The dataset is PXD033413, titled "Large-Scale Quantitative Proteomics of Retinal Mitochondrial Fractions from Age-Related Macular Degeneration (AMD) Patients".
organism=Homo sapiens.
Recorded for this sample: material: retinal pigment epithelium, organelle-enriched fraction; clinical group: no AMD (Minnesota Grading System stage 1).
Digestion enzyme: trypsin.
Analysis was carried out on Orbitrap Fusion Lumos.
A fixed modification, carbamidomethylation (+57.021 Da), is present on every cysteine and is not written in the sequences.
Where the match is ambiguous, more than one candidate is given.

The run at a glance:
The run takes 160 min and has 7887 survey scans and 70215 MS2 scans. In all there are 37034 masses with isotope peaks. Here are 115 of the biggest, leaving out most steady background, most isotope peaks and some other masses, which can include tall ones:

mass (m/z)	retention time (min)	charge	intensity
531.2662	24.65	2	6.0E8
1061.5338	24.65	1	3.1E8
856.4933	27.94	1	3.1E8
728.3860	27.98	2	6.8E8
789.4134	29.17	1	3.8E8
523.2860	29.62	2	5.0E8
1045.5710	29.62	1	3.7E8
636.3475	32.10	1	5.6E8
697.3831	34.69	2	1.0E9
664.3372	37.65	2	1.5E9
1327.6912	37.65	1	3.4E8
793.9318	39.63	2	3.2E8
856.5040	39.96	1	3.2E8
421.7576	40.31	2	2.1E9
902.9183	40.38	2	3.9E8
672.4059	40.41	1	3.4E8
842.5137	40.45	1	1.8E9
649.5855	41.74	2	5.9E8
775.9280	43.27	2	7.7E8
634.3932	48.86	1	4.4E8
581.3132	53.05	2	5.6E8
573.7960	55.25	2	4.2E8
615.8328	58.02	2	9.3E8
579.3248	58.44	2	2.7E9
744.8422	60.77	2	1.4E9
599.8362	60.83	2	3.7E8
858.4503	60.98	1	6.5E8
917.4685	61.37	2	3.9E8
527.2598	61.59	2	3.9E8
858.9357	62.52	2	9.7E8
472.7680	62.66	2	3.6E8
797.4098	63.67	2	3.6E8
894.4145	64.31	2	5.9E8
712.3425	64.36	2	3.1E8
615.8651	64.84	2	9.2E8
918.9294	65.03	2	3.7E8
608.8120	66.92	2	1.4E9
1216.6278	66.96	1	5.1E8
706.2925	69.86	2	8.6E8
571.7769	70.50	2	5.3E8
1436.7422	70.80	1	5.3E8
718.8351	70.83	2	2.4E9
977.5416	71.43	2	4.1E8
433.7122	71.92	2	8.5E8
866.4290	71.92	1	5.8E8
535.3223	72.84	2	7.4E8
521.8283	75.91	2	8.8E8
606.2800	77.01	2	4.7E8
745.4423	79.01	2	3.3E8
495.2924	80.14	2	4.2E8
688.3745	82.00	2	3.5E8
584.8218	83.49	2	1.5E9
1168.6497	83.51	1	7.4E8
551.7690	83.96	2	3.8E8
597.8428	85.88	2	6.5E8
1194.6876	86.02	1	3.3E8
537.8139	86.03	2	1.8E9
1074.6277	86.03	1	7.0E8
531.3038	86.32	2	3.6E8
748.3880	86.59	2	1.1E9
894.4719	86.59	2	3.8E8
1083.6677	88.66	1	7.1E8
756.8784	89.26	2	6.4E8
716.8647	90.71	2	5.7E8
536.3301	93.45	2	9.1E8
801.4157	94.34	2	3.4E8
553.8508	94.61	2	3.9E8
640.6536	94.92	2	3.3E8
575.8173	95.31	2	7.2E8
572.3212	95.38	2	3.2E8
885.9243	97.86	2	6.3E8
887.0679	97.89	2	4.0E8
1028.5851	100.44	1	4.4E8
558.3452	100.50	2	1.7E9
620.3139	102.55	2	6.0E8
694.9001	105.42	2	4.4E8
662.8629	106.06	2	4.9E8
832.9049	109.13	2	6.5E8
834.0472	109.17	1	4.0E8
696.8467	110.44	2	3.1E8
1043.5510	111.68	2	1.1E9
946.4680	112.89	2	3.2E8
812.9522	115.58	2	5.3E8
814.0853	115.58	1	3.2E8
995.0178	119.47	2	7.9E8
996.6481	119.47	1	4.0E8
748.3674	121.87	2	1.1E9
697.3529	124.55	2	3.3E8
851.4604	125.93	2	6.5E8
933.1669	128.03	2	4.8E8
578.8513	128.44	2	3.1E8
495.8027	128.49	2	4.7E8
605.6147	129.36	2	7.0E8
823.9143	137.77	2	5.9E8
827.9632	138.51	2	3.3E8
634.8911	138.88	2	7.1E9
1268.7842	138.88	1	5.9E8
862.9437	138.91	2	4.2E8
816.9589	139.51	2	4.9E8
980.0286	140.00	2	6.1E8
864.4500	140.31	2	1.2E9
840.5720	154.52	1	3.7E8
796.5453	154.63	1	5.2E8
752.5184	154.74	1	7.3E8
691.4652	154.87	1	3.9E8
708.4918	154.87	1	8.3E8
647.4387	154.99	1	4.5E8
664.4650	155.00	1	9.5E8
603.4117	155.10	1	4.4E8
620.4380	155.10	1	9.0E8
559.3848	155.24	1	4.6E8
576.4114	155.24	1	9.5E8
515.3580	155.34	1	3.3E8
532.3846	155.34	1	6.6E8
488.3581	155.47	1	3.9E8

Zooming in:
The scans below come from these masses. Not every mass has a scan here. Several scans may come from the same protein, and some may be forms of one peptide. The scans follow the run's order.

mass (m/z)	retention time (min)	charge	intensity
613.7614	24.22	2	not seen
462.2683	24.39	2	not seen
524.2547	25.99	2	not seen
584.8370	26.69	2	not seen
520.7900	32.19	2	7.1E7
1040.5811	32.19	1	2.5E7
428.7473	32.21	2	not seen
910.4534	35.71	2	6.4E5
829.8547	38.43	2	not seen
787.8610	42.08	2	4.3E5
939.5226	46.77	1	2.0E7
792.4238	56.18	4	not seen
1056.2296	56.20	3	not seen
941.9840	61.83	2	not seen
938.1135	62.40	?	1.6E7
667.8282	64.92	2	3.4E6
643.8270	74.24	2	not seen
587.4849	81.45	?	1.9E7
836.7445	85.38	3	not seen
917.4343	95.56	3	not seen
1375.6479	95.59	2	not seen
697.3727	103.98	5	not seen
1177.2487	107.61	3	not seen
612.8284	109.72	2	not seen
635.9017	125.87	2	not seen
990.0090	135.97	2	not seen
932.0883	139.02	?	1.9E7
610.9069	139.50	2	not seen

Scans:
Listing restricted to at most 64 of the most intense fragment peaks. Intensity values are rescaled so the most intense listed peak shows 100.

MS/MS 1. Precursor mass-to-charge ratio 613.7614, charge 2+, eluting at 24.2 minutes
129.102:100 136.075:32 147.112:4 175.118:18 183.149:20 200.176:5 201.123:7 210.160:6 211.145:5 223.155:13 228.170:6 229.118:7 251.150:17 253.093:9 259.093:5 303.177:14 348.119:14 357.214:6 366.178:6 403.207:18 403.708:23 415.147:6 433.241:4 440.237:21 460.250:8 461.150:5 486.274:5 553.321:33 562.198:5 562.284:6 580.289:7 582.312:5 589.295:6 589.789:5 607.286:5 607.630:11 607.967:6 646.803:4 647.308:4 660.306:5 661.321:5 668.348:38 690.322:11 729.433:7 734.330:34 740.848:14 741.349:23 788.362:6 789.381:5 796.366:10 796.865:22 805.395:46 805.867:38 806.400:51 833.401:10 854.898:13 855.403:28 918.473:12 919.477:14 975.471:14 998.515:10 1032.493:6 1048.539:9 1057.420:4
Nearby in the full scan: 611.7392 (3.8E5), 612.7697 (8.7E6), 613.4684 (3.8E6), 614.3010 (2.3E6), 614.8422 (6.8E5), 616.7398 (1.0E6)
Peak assignments:
y1-H2O 129.102
y1 147.112
b4 461.150
Best match: EDSENFPSSSK
P(correct): 40%
Other candidates: something unlisted 60%
From: Protein-associating with the carboxyl-terminal domain of ezrin (SCYL3, Q8IZE3), if the peptide is right

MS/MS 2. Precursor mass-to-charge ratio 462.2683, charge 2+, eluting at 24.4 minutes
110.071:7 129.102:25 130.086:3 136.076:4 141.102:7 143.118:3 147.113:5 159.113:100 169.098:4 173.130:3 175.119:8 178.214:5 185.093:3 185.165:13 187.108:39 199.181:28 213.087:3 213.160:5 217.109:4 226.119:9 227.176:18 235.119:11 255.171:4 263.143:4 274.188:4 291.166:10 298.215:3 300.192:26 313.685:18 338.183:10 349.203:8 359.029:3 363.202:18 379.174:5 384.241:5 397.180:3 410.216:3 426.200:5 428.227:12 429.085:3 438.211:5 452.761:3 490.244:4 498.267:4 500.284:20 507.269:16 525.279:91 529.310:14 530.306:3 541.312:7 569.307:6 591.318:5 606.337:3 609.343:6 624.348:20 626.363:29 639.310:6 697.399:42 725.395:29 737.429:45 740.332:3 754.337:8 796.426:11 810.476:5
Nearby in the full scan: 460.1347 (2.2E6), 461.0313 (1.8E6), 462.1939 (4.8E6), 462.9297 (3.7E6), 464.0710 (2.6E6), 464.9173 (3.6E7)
Peak assignments:
imm H 110.071
y1-H2O 129.102
y1-NH3 130.086
y1 147.113
a2 159.113
b2-H2O 169.098
int VL-CO 185.165
b2 187.108
int VL 213.160
int PH 235.119
y5++ 263.143
y3 291.166
b3 300.192
int PHGS 379.174
y4-H2O 410.216
y4 428.227
y5-H2O 507.269
y5 525.279
y6-H2O 606.337
y6 624.348
y7 737.429
Best match: SVLVPHGSK
P(correct): 99%
From: 1,4-alpha-glucan-branching enzyme (GBE1, Q04446)

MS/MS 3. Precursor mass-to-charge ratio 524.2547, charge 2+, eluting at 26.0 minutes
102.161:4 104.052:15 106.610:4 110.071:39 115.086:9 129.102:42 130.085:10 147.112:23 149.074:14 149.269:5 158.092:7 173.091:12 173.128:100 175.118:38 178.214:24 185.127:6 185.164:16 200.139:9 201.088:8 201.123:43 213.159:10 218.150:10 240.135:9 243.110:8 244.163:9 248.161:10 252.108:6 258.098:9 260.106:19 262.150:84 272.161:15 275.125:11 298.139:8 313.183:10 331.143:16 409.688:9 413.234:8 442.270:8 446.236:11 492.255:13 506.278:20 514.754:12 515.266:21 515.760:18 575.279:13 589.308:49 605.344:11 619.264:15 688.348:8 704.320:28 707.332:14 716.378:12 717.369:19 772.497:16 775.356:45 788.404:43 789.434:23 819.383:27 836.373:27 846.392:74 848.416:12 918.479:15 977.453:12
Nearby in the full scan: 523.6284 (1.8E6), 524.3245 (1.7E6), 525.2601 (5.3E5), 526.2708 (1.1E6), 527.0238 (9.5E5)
Peak assignments:
imm M 104.052
y1-NH3 158.092
y1 175.118
b2 260.106
b3 331.143
y4 492.255
y5 589.308
y6 717.369
y7 788.404
Best match: MQAQPPGYR
P(correct): 99%
From: Lysosomal acid phosphatase (ACP2, P11117)

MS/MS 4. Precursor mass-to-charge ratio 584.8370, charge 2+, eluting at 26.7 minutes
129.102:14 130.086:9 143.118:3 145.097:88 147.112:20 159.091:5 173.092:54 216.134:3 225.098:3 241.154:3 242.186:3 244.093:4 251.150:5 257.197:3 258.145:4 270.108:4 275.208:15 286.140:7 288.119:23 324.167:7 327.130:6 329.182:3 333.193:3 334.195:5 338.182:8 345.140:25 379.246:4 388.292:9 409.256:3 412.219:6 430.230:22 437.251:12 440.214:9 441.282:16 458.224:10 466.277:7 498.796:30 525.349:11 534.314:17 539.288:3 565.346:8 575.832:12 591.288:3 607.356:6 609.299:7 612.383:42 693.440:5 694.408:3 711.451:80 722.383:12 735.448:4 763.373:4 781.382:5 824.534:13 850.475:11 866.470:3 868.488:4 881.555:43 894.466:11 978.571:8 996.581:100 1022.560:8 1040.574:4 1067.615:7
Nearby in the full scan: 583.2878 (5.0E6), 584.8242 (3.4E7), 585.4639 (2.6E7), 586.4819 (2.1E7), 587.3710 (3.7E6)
Peak assignments:
y1-H2O 129.102
y1-NH3 130.086
a2 145.097
y1 147.112
b2 173.092
int SH 225.098
int LK 242.186
int ADG 244.093
int HL 251.150
y2-H2O 257.197
b3-H2O 270.108
y2 275.208
int DGI 286.140
b3 288.119
int VSH 324.167
b4-H2O 327.130
int SHL 338.182
b4 345.140
int HLK 379.246
y3 388.292
a5 430.230
int IVSH 437.251
b5-H2O 440.214
y8++ 441.282
b5 458.224
int SHLK 466.277
y9++ 498.796
y4 525.349
y10++ 534.314
prec-H2O++ 575.832
y5 612.383
y6-H2O 693.440
y6 711.451
b8-H2O 763.373
b8 781.382
y7 824.534
a9 866.470
y8 881.555
b9 894.466
y9-H2O 978.571
y9 996.581
b10 1022.560
y10 1067.615
Best match: TADGIVSHLKK
P(correct): 99%
From: Protein disulfide-isomerase A3 (PDIA3, P30101)

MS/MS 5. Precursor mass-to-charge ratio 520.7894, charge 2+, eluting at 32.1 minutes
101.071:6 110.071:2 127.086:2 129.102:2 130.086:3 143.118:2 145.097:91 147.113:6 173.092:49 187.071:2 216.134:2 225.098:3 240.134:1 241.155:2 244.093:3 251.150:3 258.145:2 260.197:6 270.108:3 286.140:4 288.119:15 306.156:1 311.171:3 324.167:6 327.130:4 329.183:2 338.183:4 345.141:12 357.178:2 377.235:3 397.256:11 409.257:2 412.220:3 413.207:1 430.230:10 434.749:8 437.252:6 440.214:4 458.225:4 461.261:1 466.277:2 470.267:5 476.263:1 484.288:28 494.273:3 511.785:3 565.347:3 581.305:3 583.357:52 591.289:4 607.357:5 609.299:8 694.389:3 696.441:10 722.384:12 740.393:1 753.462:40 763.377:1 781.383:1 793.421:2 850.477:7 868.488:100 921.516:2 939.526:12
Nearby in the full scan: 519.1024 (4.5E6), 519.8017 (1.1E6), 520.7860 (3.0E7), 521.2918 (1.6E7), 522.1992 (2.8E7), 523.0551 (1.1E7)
Relative to scan 4, this peptide measures about 128.10 Da lighter. Recurring here: that scan's b2, b3, b4, b5, b8 and y1. Moved by the same mass: scan 4's y3 to 260.197 (y2 here), y4 to 397.256 (y3 here), y5 to 484.288 (y4 here), y6 to 583.357 (y5 here), y7 to 696.441 (y6 here).
Peak assignments:
imm H 110.071
y1-H2O 129.102
y1-NH3 130.086
a2 145.097
y1 147.113
b2 173.092
int AD 187.071
int SH 225.098
int ADG 244.093
int HL 251.150
y2 260.197
b3-H2O 270.108
int DGI 286.140
b3 288.119
int VSH-H2O 306.156
int VSH 324.167
b4-H2O 327.130
int SHL 338.183
b4 345.141
int ADGI 357.178
y7++ 377.235
y3 397.256
a5 430.230
y8++ 434.749
int IVSH 437.252
b5-H2O 440.214
b5 458.225
y9-H2O++ 461.261
y4-H2O 466.277
y9++ 470.267
y4 484.288
prec-H2O++ 511.785
y5-H2O 565.347
y5 583.357
y6 696.441
y7 753.462
b8-H2O 763.377
b8 781.383
y8-H2O 850.477
y8 868.488
y9-H2O 921.516
y9 939.526
Best match: TADGIVSHLK
P(correct): 99%
From: Protein disulfide-isomerase A3 (PDIA3, P30101)

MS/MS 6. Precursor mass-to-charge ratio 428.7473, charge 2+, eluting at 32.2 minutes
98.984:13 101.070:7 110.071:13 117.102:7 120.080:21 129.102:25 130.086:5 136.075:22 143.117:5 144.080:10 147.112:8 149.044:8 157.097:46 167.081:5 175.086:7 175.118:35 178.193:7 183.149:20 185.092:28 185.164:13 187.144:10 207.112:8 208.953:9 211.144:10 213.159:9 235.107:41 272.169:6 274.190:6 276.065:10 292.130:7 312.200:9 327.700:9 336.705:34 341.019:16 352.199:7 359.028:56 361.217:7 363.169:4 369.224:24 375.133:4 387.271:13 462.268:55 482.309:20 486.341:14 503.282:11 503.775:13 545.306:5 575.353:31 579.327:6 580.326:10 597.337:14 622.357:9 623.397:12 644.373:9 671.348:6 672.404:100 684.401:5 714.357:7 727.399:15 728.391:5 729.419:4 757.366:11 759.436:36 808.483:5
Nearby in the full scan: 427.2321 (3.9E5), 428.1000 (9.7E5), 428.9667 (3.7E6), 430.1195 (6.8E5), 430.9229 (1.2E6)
Peak assignments:
a2 157.097
b2-H2O 167.081
y1 175.118
b2 185.092
y2 274.190
y6-H2O++ 327.700
y6++ 336.705
y3 361.217
y4 462.268
y5 575.353
y6 672.404
y7 759.436
Best match: PSPLTSVR
P(correct): 99%
From: Inward rectifier potassium channel 13 (KCNJ13, O60928)

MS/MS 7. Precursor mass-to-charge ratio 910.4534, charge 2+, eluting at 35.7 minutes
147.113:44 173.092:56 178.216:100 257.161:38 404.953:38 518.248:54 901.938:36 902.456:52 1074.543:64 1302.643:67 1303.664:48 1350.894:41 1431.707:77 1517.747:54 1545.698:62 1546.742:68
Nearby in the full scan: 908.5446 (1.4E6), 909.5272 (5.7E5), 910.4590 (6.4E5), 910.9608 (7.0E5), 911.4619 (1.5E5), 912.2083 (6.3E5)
Peak assignments:
y1 147.113
b2 173.092
y2-H2O 257.161
y4 518.248
prec-NH3++ 901.938
b10 1074.543
b12 1302.643
b13 1431.707
Best match: TAVSSELRTEVEENQK
P(correct): 90%
From: UDP-glucose:glycoprotein glucosyltransferase 1 (UGGT1, Q9NYU2)

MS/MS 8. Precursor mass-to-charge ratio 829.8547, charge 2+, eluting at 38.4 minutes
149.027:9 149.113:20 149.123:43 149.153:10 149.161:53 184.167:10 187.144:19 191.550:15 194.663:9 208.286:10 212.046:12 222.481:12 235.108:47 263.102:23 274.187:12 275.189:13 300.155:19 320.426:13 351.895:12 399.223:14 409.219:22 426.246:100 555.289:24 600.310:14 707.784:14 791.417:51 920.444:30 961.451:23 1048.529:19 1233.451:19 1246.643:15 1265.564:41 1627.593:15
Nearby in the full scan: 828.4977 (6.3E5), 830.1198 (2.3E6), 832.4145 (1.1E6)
Peak assignments:
a2 235.108
b2 263.102
y4-NH3 409.219
y4 426.246
y5 555.289
y7 791.417
y8 920.444
y9 1048.529
b10 1233.451
y11 1265.564
Best match: DFMGCQEHVEPGPR
P(correct): 99%
From: Matrix metalloproteinase-15 (MMP15, P51511)

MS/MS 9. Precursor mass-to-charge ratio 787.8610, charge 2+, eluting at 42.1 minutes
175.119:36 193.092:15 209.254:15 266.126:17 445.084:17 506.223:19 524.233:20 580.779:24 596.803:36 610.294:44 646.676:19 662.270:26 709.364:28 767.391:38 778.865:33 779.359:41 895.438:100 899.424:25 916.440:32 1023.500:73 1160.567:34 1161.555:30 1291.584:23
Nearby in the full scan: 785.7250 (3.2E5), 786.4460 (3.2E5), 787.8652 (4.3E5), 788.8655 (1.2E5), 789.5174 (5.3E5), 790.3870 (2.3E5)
Peak assignments:
y1 175.119
int HQ 266.126
y9++ 580.779
y5 610.294
b6-H2O 662.270
y6 709.364
prec-H2O++ 778.865
prec-NH3++ 779.359
y7 895.438
y8 1023.500
y9 1160.567
y10 1291.584
Best match: EGPMHQWVSYQGR
P(correct): 99%
From: Semaphorin-3B (SEMA3B, Q13214)

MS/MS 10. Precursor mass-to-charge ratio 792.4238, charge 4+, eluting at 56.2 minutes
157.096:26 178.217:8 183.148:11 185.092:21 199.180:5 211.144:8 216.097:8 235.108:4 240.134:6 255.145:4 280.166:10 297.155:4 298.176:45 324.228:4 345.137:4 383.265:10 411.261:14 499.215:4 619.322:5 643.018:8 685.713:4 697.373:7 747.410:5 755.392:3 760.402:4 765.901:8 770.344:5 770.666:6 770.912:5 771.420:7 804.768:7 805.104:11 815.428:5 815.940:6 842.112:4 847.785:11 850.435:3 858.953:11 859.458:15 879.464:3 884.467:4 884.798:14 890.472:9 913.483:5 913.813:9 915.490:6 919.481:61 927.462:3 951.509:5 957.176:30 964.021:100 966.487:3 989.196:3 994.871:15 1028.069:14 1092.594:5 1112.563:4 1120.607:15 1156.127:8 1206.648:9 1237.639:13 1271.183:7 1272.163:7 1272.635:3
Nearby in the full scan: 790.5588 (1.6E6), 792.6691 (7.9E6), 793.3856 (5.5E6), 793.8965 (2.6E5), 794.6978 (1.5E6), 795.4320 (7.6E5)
Peak assignments:
a2 157.096
int PL-CO 183.148
b2 185.092
int PL 211.144
int SQ 216.097
y2-NH3 255.145
b3-H2O 280.166
b3 298.176
int PLL 324.228
a4 383.265
b4 411.261
y12++ 619.322
y18+++ 643.018
y19+++ 685.713
y13++ 697.373
y21+++ 747.410
b7 755.392
b15-H2O++ 760.402
y14++ 765.901
y29++++ 770.666
y29++++ M+1 770.912
b22+++ 771.420
y23+++ 804.768
y23+++ M+1 805.104
y15++ 815.428
y24+++ 847.785
y16-NH3++ 850.435
y16++ 858.953
y16++ M+1 859.458
y25+++ 890.472
y17++ 915.490
y26+++ 919.481
y27+++ 957.176
y18++ 964.021
b10-H2O 966.487
y28+++ 994.871
y19++ 1028.069
b11 1112.563
y21++ 1120.607
y22++ 1156.127
y23++ 1206.648
y12 1237.639
y24++ 1271.183
Best match: SPLLSQETAGQKPLSVHRPPTSGCLGPVPR
P(correct): 99%
From: Tetraspanin-10 (TSPAN10, Q9H1Z9)

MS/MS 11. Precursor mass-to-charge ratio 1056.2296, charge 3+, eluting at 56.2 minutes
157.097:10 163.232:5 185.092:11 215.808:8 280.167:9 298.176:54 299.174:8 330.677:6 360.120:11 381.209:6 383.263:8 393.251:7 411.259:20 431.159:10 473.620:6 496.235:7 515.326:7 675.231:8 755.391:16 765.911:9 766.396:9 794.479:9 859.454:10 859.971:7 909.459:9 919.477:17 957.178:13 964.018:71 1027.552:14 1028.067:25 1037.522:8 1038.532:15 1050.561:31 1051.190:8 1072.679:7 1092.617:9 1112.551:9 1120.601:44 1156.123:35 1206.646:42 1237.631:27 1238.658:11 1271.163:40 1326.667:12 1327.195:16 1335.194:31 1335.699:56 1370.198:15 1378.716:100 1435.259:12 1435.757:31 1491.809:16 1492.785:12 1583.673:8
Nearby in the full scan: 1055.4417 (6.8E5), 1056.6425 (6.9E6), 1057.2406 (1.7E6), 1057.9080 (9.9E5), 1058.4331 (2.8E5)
The same neutral mass as scan 10, at another charge and at about the same time. Recurring here: scan 10's y14++, y18++, y19++, y21++, y22++, y23++, y24++ and y27+++.
Peak assignments:
a2 157.097
b2 185.092
b3-H2O 280.167
b3 298.176
a4 383.263
b4-H2O 393.251
b4 411.259
b7 755.391
y14++ 765.911
b9-H2O 909.459
y27+++ 957.178
y18++ 964.018
y19++ 1028.067
prec-NH3+++ 1050.561
b11 1112.551
y21++ 1120.601
y22++ 1156.123
y23++ 1206.646
y12 1237.631
y24++ 1271.163
y25-NH3++ 1326.667
y25++ 1335.194
y25++ M+1 1335.699
y26-NH3++ 1370.198
y26++ 1378.716
y27++ 1435.259
y27++ M+1 1435.757
y28++ 1491.809
Best match: SPLLSQETAGQKPLSVHRPPTSGCLGPVPR
P(correct): 90%
From: Tetraspanin-10 (TSPAN10, Q9H1Z9)

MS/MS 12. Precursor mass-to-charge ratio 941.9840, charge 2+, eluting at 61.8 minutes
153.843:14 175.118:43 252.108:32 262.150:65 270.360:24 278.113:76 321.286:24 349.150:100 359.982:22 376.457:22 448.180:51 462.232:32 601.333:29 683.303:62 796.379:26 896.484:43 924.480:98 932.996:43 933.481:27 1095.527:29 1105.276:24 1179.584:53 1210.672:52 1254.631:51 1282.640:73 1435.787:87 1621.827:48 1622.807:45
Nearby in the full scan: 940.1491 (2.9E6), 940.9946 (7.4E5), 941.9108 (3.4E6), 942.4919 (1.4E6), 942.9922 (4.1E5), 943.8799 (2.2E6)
Peak assignments:
y1 175.118
y2 262.150
b3 448.180
y5 601.333
prec-H2O++ 932.996
prec-NH3++ 933.481
y11 1210.672
b11 1282.640
y13 1435.787
b14 1621.827
Best match: MCRPQPALQSLPLESR
P(correct): 90%
From: Semaphorin-3B (SEMA3B, Q13214)

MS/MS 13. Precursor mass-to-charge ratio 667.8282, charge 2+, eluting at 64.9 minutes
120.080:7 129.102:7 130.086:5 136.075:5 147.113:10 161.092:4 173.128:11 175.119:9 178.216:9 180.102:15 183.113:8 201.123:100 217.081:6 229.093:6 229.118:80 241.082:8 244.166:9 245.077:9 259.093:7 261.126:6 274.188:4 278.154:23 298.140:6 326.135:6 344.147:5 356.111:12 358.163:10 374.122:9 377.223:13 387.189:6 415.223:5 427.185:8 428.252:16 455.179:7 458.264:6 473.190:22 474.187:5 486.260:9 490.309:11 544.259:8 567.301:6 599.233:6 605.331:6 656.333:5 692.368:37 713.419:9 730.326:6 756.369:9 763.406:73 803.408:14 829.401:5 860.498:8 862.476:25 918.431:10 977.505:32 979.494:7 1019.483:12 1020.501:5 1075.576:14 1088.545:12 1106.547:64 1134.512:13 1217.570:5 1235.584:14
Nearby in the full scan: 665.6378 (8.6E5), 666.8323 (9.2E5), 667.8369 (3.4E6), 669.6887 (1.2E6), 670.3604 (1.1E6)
Peak assignments:
y1-H2O 129.102
y1-NH3 130.086
y1 147.113
a2 201.123
int ED-CO 217.081
b2 229.118
int EE-H2O 241.082
int ED 245.077
int EE 259.093
y2-NH3 261.126
y2 278.154
int EDV-H2O 326.135
int EDV 344.147
int EED-H2O 356.111
b3 358.163
int EED 374.122
y3 377.223
int ASDL 387.189
int SDLV 415.223
b4-H2O 455.179
b4 473.190
y4 490.309
y5 605.331
y6 692.368
b7 730.326
y7 763.406
y8 862.476
y9 977.505
y10-H2O 1088.545
y10 1106.547
y11-H2O 1217.570
y11 1235.584
Best match: VEEDVASDLVMK
P(correct): 99%
From: UDP-glucose:glycoprotein glucosyltransferase 1 (UGGT1, Q9NYU2)

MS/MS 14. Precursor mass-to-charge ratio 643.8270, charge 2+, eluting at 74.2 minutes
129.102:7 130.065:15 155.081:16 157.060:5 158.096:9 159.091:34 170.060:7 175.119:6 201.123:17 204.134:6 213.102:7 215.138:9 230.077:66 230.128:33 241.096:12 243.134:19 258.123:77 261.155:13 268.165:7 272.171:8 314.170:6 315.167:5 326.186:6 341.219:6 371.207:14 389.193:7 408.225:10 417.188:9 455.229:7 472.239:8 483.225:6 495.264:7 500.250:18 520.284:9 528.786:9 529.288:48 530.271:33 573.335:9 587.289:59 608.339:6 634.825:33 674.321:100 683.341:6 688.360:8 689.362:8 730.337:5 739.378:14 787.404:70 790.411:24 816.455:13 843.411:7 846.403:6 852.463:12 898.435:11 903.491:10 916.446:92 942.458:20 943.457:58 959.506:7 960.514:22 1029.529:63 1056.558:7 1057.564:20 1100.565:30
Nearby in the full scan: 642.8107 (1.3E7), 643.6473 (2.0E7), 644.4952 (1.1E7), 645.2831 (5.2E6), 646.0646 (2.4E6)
Peak assignments:
int GP 155.081
imm W 159.091
y1 175.119
int LS 201.123
int IE-CO 215.138
a2 230.128
int IE 243.134
b2 258.123
int AIE 314.170
b3 371.207
b4 500.250
y6 530.271
y7 587.289
prec-H2O++ 634.825
y8 674.321
b7-H2O 739.378
y9 787.404
y10-H2O 898.435
y10 916.446
y11 1029.529
y12 1100.565
Best match: WAIELSGPGGGSR
P(correct): 99%
From: ER membrane protein complex subunit 4 (EMC4, Q5J8M3)

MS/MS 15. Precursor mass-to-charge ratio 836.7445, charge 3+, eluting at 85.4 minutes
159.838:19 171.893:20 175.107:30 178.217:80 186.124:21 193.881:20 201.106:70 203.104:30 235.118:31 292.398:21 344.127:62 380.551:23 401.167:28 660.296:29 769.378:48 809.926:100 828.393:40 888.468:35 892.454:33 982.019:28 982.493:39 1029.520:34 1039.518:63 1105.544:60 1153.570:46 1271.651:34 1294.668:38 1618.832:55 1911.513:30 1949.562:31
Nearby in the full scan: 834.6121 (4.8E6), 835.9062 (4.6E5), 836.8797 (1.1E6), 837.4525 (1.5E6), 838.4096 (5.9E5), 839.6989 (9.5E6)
Peak assignments:
a2 175.107
b2 203.104
int PMD 344.127
y14++ 809.926
y8 892.454
y18++ 982.019
y9 1029.520
y19++ 1039.518
y21++ 1153.570
y11 1271.651
y14 1618.832
Best match: TTPMDSTGVPHILEHTVLCGSQK
P(correct): 90%
From: Presequence protease, mitochondrial (PITRM1, Q5JRX3)

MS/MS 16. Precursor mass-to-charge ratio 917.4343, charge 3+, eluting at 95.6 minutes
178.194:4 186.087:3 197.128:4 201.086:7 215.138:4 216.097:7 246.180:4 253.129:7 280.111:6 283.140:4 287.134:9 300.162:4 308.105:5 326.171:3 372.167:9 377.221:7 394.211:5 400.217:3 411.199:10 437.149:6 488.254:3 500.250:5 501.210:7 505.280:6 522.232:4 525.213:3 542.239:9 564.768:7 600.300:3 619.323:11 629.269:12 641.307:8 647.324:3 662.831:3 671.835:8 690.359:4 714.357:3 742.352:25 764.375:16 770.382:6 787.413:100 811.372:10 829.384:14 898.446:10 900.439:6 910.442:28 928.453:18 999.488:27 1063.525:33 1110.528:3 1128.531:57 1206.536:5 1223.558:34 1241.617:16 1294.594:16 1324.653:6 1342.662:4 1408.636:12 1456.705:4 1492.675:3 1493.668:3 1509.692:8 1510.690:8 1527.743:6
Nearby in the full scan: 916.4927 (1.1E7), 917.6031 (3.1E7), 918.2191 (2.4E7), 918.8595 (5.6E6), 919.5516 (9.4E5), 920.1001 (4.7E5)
Peak assignments:
int NA 186.087
int IT-H2O 197.128
int AE 201.086
int IT 215.138
int TN 216.097
y2 246.180
int CF-CO 280.111
int PAN 283.140
int TNA 287.134
int CF 308.105
b3 372.167
y3 377.221
y7++ 394.211
int ITNA 400.217
int PANQ 411.199
int CFE 437.149
y4-NH3 488.254
b9++ 500.250
b4 501.210
y4 505.280
int PANQM 542.239
b10++ 564.768
y5 619.323
b5 629.269
int PANQMV 641.307
b12-H2O++ 662.831
b12++ 671.835
y6 690.359
a6 714.357
b6 742.352
b14++ 764.375
y7-NH3 770.382
y7 787.413
b7-H2O 811.372
b7 829.384
y8-H2O 898.446
b8-H2O 910.442
b8 928.453
b9 999.488
y9 1063.525
b10-H2O 1110.528
b10 1128.531
y10-NH3 1206.536
y10 1223.558
b11 1241.617
y11 1294.594
b12-H2O 1324.653
b12 1342.662
y12 1408.636
b13 1456.705
y13 1509.692
y13 M+1 1510.690
b14 1527.743
Best match: AYHEQLSVAEITNACFEPANQMVK
P(correct): 99%
From: Tubulin alpha-1A chain (TUBA1A, Q71U36) (or a close relative)

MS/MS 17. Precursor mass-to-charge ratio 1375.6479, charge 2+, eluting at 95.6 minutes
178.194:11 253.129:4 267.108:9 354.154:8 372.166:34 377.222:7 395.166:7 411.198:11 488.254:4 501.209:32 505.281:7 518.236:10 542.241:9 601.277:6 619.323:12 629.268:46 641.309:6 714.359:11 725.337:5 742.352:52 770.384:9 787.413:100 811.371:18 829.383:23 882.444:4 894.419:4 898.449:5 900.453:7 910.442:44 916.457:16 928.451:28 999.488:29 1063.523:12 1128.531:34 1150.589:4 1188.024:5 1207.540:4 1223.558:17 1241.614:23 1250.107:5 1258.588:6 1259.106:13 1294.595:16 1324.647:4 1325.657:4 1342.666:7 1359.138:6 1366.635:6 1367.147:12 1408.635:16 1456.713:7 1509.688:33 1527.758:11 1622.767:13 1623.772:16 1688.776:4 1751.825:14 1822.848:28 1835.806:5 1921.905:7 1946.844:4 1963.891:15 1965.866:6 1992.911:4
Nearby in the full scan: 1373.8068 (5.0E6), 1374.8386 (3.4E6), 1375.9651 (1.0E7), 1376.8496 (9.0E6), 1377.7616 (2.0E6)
The same neutral mass as scan 16, in a different charge state and at about the same time. Recurring here: that scan's y4, y5, y7, y9, y10, y11, y12 and y13.
Peak assignments:
int HE 267.108
b3-H2O 354.154
b3 372.166
y3 377.222
int HEQ 395.166
int PANQ 411.198
y4-NH3 488.254
b4 501.209
y4 505.281
int PANQM 542.241
a5 601.277
y5 619.323
b5 629.268
int PANQMV 641.309
a6 714.359
b6 742.352
y7-NH3 770.384
y7 787.413
b7-H2O 811.371
b7 829.383
y8-H2O 898.449
a8 900.453
b8-H2O 910.442
y8 916.457
b8 928.451
b9 999.488
y9 1063.523
b10 1128.531
y10 1223.558
b11 1241.614
y22++ 1258.588
y11 1294.595
b12-H2O 1324.647
b12-H2O M+1 1325.657
b12 1342.666
prec-H2O++ 1366.635
prec-NH3++ 1367.147
y12 1408.635
b13 1456.713
y13 1509.688
b14 1527.758
y14 1622.767
y14 M+1 1623.772
y15 1751.825
y16 1822.848
y17 1921.905
b17-NH3 1946.844
b17 1963.891
Best match: AYHEQLSVAEITNACFEPANQMVK
P(correct): 99%
From: Tubulin alpha-1A chain (TUBA1A, Q71U36) (or a close relative)

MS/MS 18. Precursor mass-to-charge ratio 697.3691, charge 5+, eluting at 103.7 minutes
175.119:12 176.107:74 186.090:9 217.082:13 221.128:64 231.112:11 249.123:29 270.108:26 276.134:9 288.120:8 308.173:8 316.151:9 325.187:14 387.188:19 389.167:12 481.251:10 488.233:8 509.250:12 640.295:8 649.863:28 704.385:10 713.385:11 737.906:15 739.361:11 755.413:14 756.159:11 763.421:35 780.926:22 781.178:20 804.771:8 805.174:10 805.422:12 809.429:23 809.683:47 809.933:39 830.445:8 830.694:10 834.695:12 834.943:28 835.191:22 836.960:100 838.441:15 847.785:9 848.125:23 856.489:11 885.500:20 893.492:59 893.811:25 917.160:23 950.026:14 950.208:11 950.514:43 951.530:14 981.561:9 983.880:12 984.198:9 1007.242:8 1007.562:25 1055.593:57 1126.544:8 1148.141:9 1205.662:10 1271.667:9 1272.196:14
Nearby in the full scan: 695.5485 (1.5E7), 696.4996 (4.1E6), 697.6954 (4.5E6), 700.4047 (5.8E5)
Peak assignments:
y1 175.119
a2 221.128
b2-H2O 231.112
b2 249.123
int DTA-H2O 270.108
int DTA 288.120
int VAH 308.173
int PNL 325.187
int DTAV 387.188
int TDTA 389.167
y12++ 649.863
y14++ 763.421
b8 805.422
y15++ 836.960
y23+++ 847.785
y23+++ M+1 848.125
y8 856.489
y16++ 893.492
y25+++ 917.160
y19++ 1055.593
y21++ 1148.141
y22++ 1205.662
Best match: FTDTAVVAHMDGKPNLIFQVANTRPSPLTSVR
P(correct): 90%
From: Inward rectifier potassium channel 13 (KCNJ13, O60928)

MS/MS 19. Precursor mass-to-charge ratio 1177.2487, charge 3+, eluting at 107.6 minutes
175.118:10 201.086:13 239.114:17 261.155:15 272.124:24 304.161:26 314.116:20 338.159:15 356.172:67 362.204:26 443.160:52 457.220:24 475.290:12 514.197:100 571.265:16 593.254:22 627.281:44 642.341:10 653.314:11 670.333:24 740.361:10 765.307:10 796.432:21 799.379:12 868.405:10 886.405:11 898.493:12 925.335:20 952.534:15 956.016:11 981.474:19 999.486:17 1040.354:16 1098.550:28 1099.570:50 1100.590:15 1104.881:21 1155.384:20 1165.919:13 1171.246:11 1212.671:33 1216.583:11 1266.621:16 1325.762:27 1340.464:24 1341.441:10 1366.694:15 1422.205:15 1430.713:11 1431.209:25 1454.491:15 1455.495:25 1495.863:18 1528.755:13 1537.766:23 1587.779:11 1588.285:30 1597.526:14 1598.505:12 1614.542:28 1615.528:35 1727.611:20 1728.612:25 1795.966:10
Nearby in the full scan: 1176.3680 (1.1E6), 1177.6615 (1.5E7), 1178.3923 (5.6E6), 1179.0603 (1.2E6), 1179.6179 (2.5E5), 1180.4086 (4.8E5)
Peak assignments:
y2 261.155
b3-H2O 338.159
b3 356.172
y3 362.204
b4 457.220
y4 475.290
b5 571.265
b6-NH3 653.314
b6 670.333
y7 796.432
b7 799.379
b8-H2O 868.405
b8 886.405
y16++ 898.493
y8 952.534
y17++ 956.016
b9-H2O 981.474
b9 999.486
b10 1098.550
prec-H2O+++ 1171.246
y10 1212.671
y21++ 1216.583
y11 1325.762
y25-NH3++ 1422.205
y25++ 1430.713
y25++ M+1 1431.209
y13 1495.863
y27-NH3++ 1528.755
y28++ 1587.779
y28++ M+1 1588.285
y16 1795.966
Best match: FAHTNVESLVNEYDDNGEGIILFRPSHLTNK
P(correct): 99%
From: Protein disulfide-isomerase A3 (PDIA3, P30101)

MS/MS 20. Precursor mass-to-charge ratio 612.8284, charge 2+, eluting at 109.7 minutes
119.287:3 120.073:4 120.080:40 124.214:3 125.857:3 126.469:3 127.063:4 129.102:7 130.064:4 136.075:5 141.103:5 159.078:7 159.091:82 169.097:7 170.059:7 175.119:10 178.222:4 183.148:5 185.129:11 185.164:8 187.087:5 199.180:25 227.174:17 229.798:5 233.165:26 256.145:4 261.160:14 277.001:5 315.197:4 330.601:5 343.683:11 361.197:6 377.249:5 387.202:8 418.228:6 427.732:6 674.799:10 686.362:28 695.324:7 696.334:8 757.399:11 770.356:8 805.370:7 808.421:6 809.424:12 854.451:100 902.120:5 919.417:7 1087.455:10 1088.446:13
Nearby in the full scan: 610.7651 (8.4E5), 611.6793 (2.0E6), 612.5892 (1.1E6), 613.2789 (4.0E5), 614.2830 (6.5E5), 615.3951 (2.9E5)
Peak assignments:
int PA-CO 141.103
imm W 159.091
int PA 169.097
y1 175.119
b2 185.129
y5++ 343.683
y2 361.197
y7++ 427.732
y5 686.362
y6 757.399
y7 854.451
Best match: LAWPAPVEWR
P(correct): 99%
From: Semaphorin-3B (SEMA3B, Q13214)

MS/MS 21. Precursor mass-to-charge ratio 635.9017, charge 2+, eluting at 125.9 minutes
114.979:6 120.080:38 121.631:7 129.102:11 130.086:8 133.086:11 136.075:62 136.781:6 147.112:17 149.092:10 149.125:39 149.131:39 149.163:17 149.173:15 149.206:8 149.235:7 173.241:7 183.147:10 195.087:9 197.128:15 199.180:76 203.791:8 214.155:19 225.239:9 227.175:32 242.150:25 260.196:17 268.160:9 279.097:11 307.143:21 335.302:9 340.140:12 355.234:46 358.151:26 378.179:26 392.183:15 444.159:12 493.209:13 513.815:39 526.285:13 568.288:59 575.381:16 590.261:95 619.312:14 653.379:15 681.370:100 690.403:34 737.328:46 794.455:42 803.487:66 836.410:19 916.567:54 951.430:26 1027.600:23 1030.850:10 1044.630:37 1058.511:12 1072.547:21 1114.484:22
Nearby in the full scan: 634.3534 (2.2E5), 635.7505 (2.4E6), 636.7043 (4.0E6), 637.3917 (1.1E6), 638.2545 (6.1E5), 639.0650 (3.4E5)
Peak assignments:
y1-H2O 129.102
y1-NH3 130.086
y1 147.112
a2 199.180
b2 227.175
y2 260.196
b3 355.234
y9-H2O++ 513.815
y5 575.381
y6 690.403
y7 803.487
y8 916.567
y9-NH3 1027.600
y9 1044.630
Best match: LLQIIDTTLLK
P(correct): 99%
From: Vam6/Vps39-like protein (VPS39, Q96JC1)
Probably co-isolated: HGYPLIIYDVFPDACK [z=3] - b2 195.087, y2 307.143, b3 358.151, y3 378.179, y4 493.209, b5 568.288, y5 590.261, b6 681.370, y6 737.328, b7 794.455, b9 1072.547, y9 1114.484

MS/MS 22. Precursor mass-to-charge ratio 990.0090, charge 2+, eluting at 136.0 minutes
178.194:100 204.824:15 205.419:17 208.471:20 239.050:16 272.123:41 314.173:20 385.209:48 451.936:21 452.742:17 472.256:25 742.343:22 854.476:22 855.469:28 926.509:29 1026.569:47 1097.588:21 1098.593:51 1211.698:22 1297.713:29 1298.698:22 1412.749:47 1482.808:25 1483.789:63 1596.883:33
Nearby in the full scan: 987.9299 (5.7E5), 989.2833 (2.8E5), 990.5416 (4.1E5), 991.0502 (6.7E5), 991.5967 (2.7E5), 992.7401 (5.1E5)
Peak assignments: none
Best match: unassigned

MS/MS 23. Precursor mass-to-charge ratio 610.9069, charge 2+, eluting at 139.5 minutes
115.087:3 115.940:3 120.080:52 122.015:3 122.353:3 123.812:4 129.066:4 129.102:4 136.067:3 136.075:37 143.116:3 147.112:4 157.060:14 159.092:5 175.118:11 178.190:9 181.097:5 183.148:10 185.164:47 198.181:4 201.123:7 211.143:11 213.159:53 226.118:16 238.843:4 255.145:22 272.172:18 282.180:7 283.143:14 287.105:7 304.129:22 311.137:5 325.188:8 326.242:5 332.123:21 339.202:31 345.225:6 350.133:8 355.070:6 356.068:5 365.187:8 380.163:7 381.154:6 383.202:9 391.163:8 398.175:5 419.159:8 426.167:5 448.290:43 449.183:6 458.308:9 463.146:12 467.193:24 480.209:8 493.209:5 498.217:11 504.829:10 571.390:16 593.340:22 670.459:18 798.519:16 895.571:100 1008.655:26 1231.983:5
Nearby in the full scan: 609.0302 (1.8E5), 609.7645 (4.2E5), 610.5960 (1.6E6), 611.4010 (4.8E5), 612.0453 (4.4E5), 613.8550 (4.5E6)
Peak assignments:
y1 175.118
int LP-CO 183.148
a2 185.164
int LP 211.143
b2 213.159
int PQ 226.118
int PQV 325.188
b3 326.242
int LPQ 339.202
y3 345.225
y8++ 448.290
y4 458.308
y9++ 504.829
y5 571.390
y6 670.459
y7 798.519
y8 895.571
y9 1008.655
Best match: VILPQVLLGLR
P(correct): 99%
From: Protein-associating with the carboxyl-terminal domain of ezrin (SCYL3, Q8IZE3)

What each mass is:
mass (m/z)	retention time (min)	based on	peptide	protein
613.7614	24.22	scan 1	EDSENFPSSSK (only a guess)	SCYL3, if the peptide is right
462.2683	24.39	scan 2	SVLVPHGSK	GBE1
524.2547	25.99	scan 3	MQAQPPGYR	ACP2
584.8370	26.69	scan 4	TADGIVSHLKK	PDIA3
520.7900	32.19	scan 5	TADGIVSHLK	PDIA3
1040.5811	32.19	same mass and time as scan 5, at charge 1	TADGIVSHLK	PDIA3
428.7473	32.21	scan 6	PSPLTSVR	KCNJ13
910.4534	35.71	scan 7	TAVSSELRTEVEENQK	UGGT1
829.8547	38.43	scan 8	DFMGCQEHVEPGPR	MMP15
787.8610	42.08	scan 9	EGPMHQWVSYQGR	SEMA3B
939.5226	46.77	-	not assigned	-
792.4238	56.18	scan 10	SPLLSQETAGQKPLSVHRPPTSGCLGPVPR	TSPAN10
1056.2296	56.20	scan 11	SPLLSQETAGQKPLSVHRPPTSGCLGPVPR	TSPAN10
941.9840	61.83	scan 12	MCRPQPALQSLPLESR	SEMA3B
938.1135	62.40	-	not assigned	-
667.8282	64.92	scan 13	VEEDVASDLVMK	UGGT1
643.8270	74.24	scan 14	WAIELSGPGGGSR	EMC4
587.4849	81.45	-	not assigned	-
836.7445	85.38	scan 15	TTPMDSTGVPHILEHTVLCGSQK	PITRM1
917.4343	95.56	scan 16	AYHEQLSVAEITNACFEPANQMVK	TUBA1A (or a close relative)
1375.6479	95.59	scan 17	AYHEQLSVAEITNACFEPANQMVK	TUBA1A (or a close relative)
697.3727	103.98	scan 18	FTDTAVVAHMDGKPNLIFQVANTRPSPLTSVR	KCNJ13
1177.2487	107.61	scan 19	FAHTNVESLVNEYDDNGEGIILFRPSHLTNK	PDIA3
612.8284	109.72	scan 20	LAWPAPVEWR	SEMA3B
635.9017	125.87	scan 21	LLQIIDTTLLK	VPS39
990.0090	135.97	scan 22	not assigned	-
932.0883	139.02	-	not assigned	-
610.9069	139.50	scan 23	VILPQVLLGLR	SCYL3

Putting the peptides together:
- Scans 4, 5 and 19: 3 peptides of Protein disulfide-isomerase A3 (PDIA3, P30101). These scans cover residues 120-130 and 184-214 of its 505 residues.
- Scans 6 and 18: 2 peptides of Inward rectifier potassium channel 13 (KCNJ13, O60928). These scans cover residues 172-203 of its 360 residues.
- Scans 7 and 13: 2 peptides of UDP-glucose:glycoprotein glucosyltransferase 1 (UGGT1, Q9NYU2). These scans cover residues 363-378 and 938-949 of its 1555 residues.
- Scans 9, 12 and 20: 3 peptides of Semaphorin-3B (SEMA3B, Q13214). These scans cover residues 90-99, 359-371 and 709-724 of its 749 residues.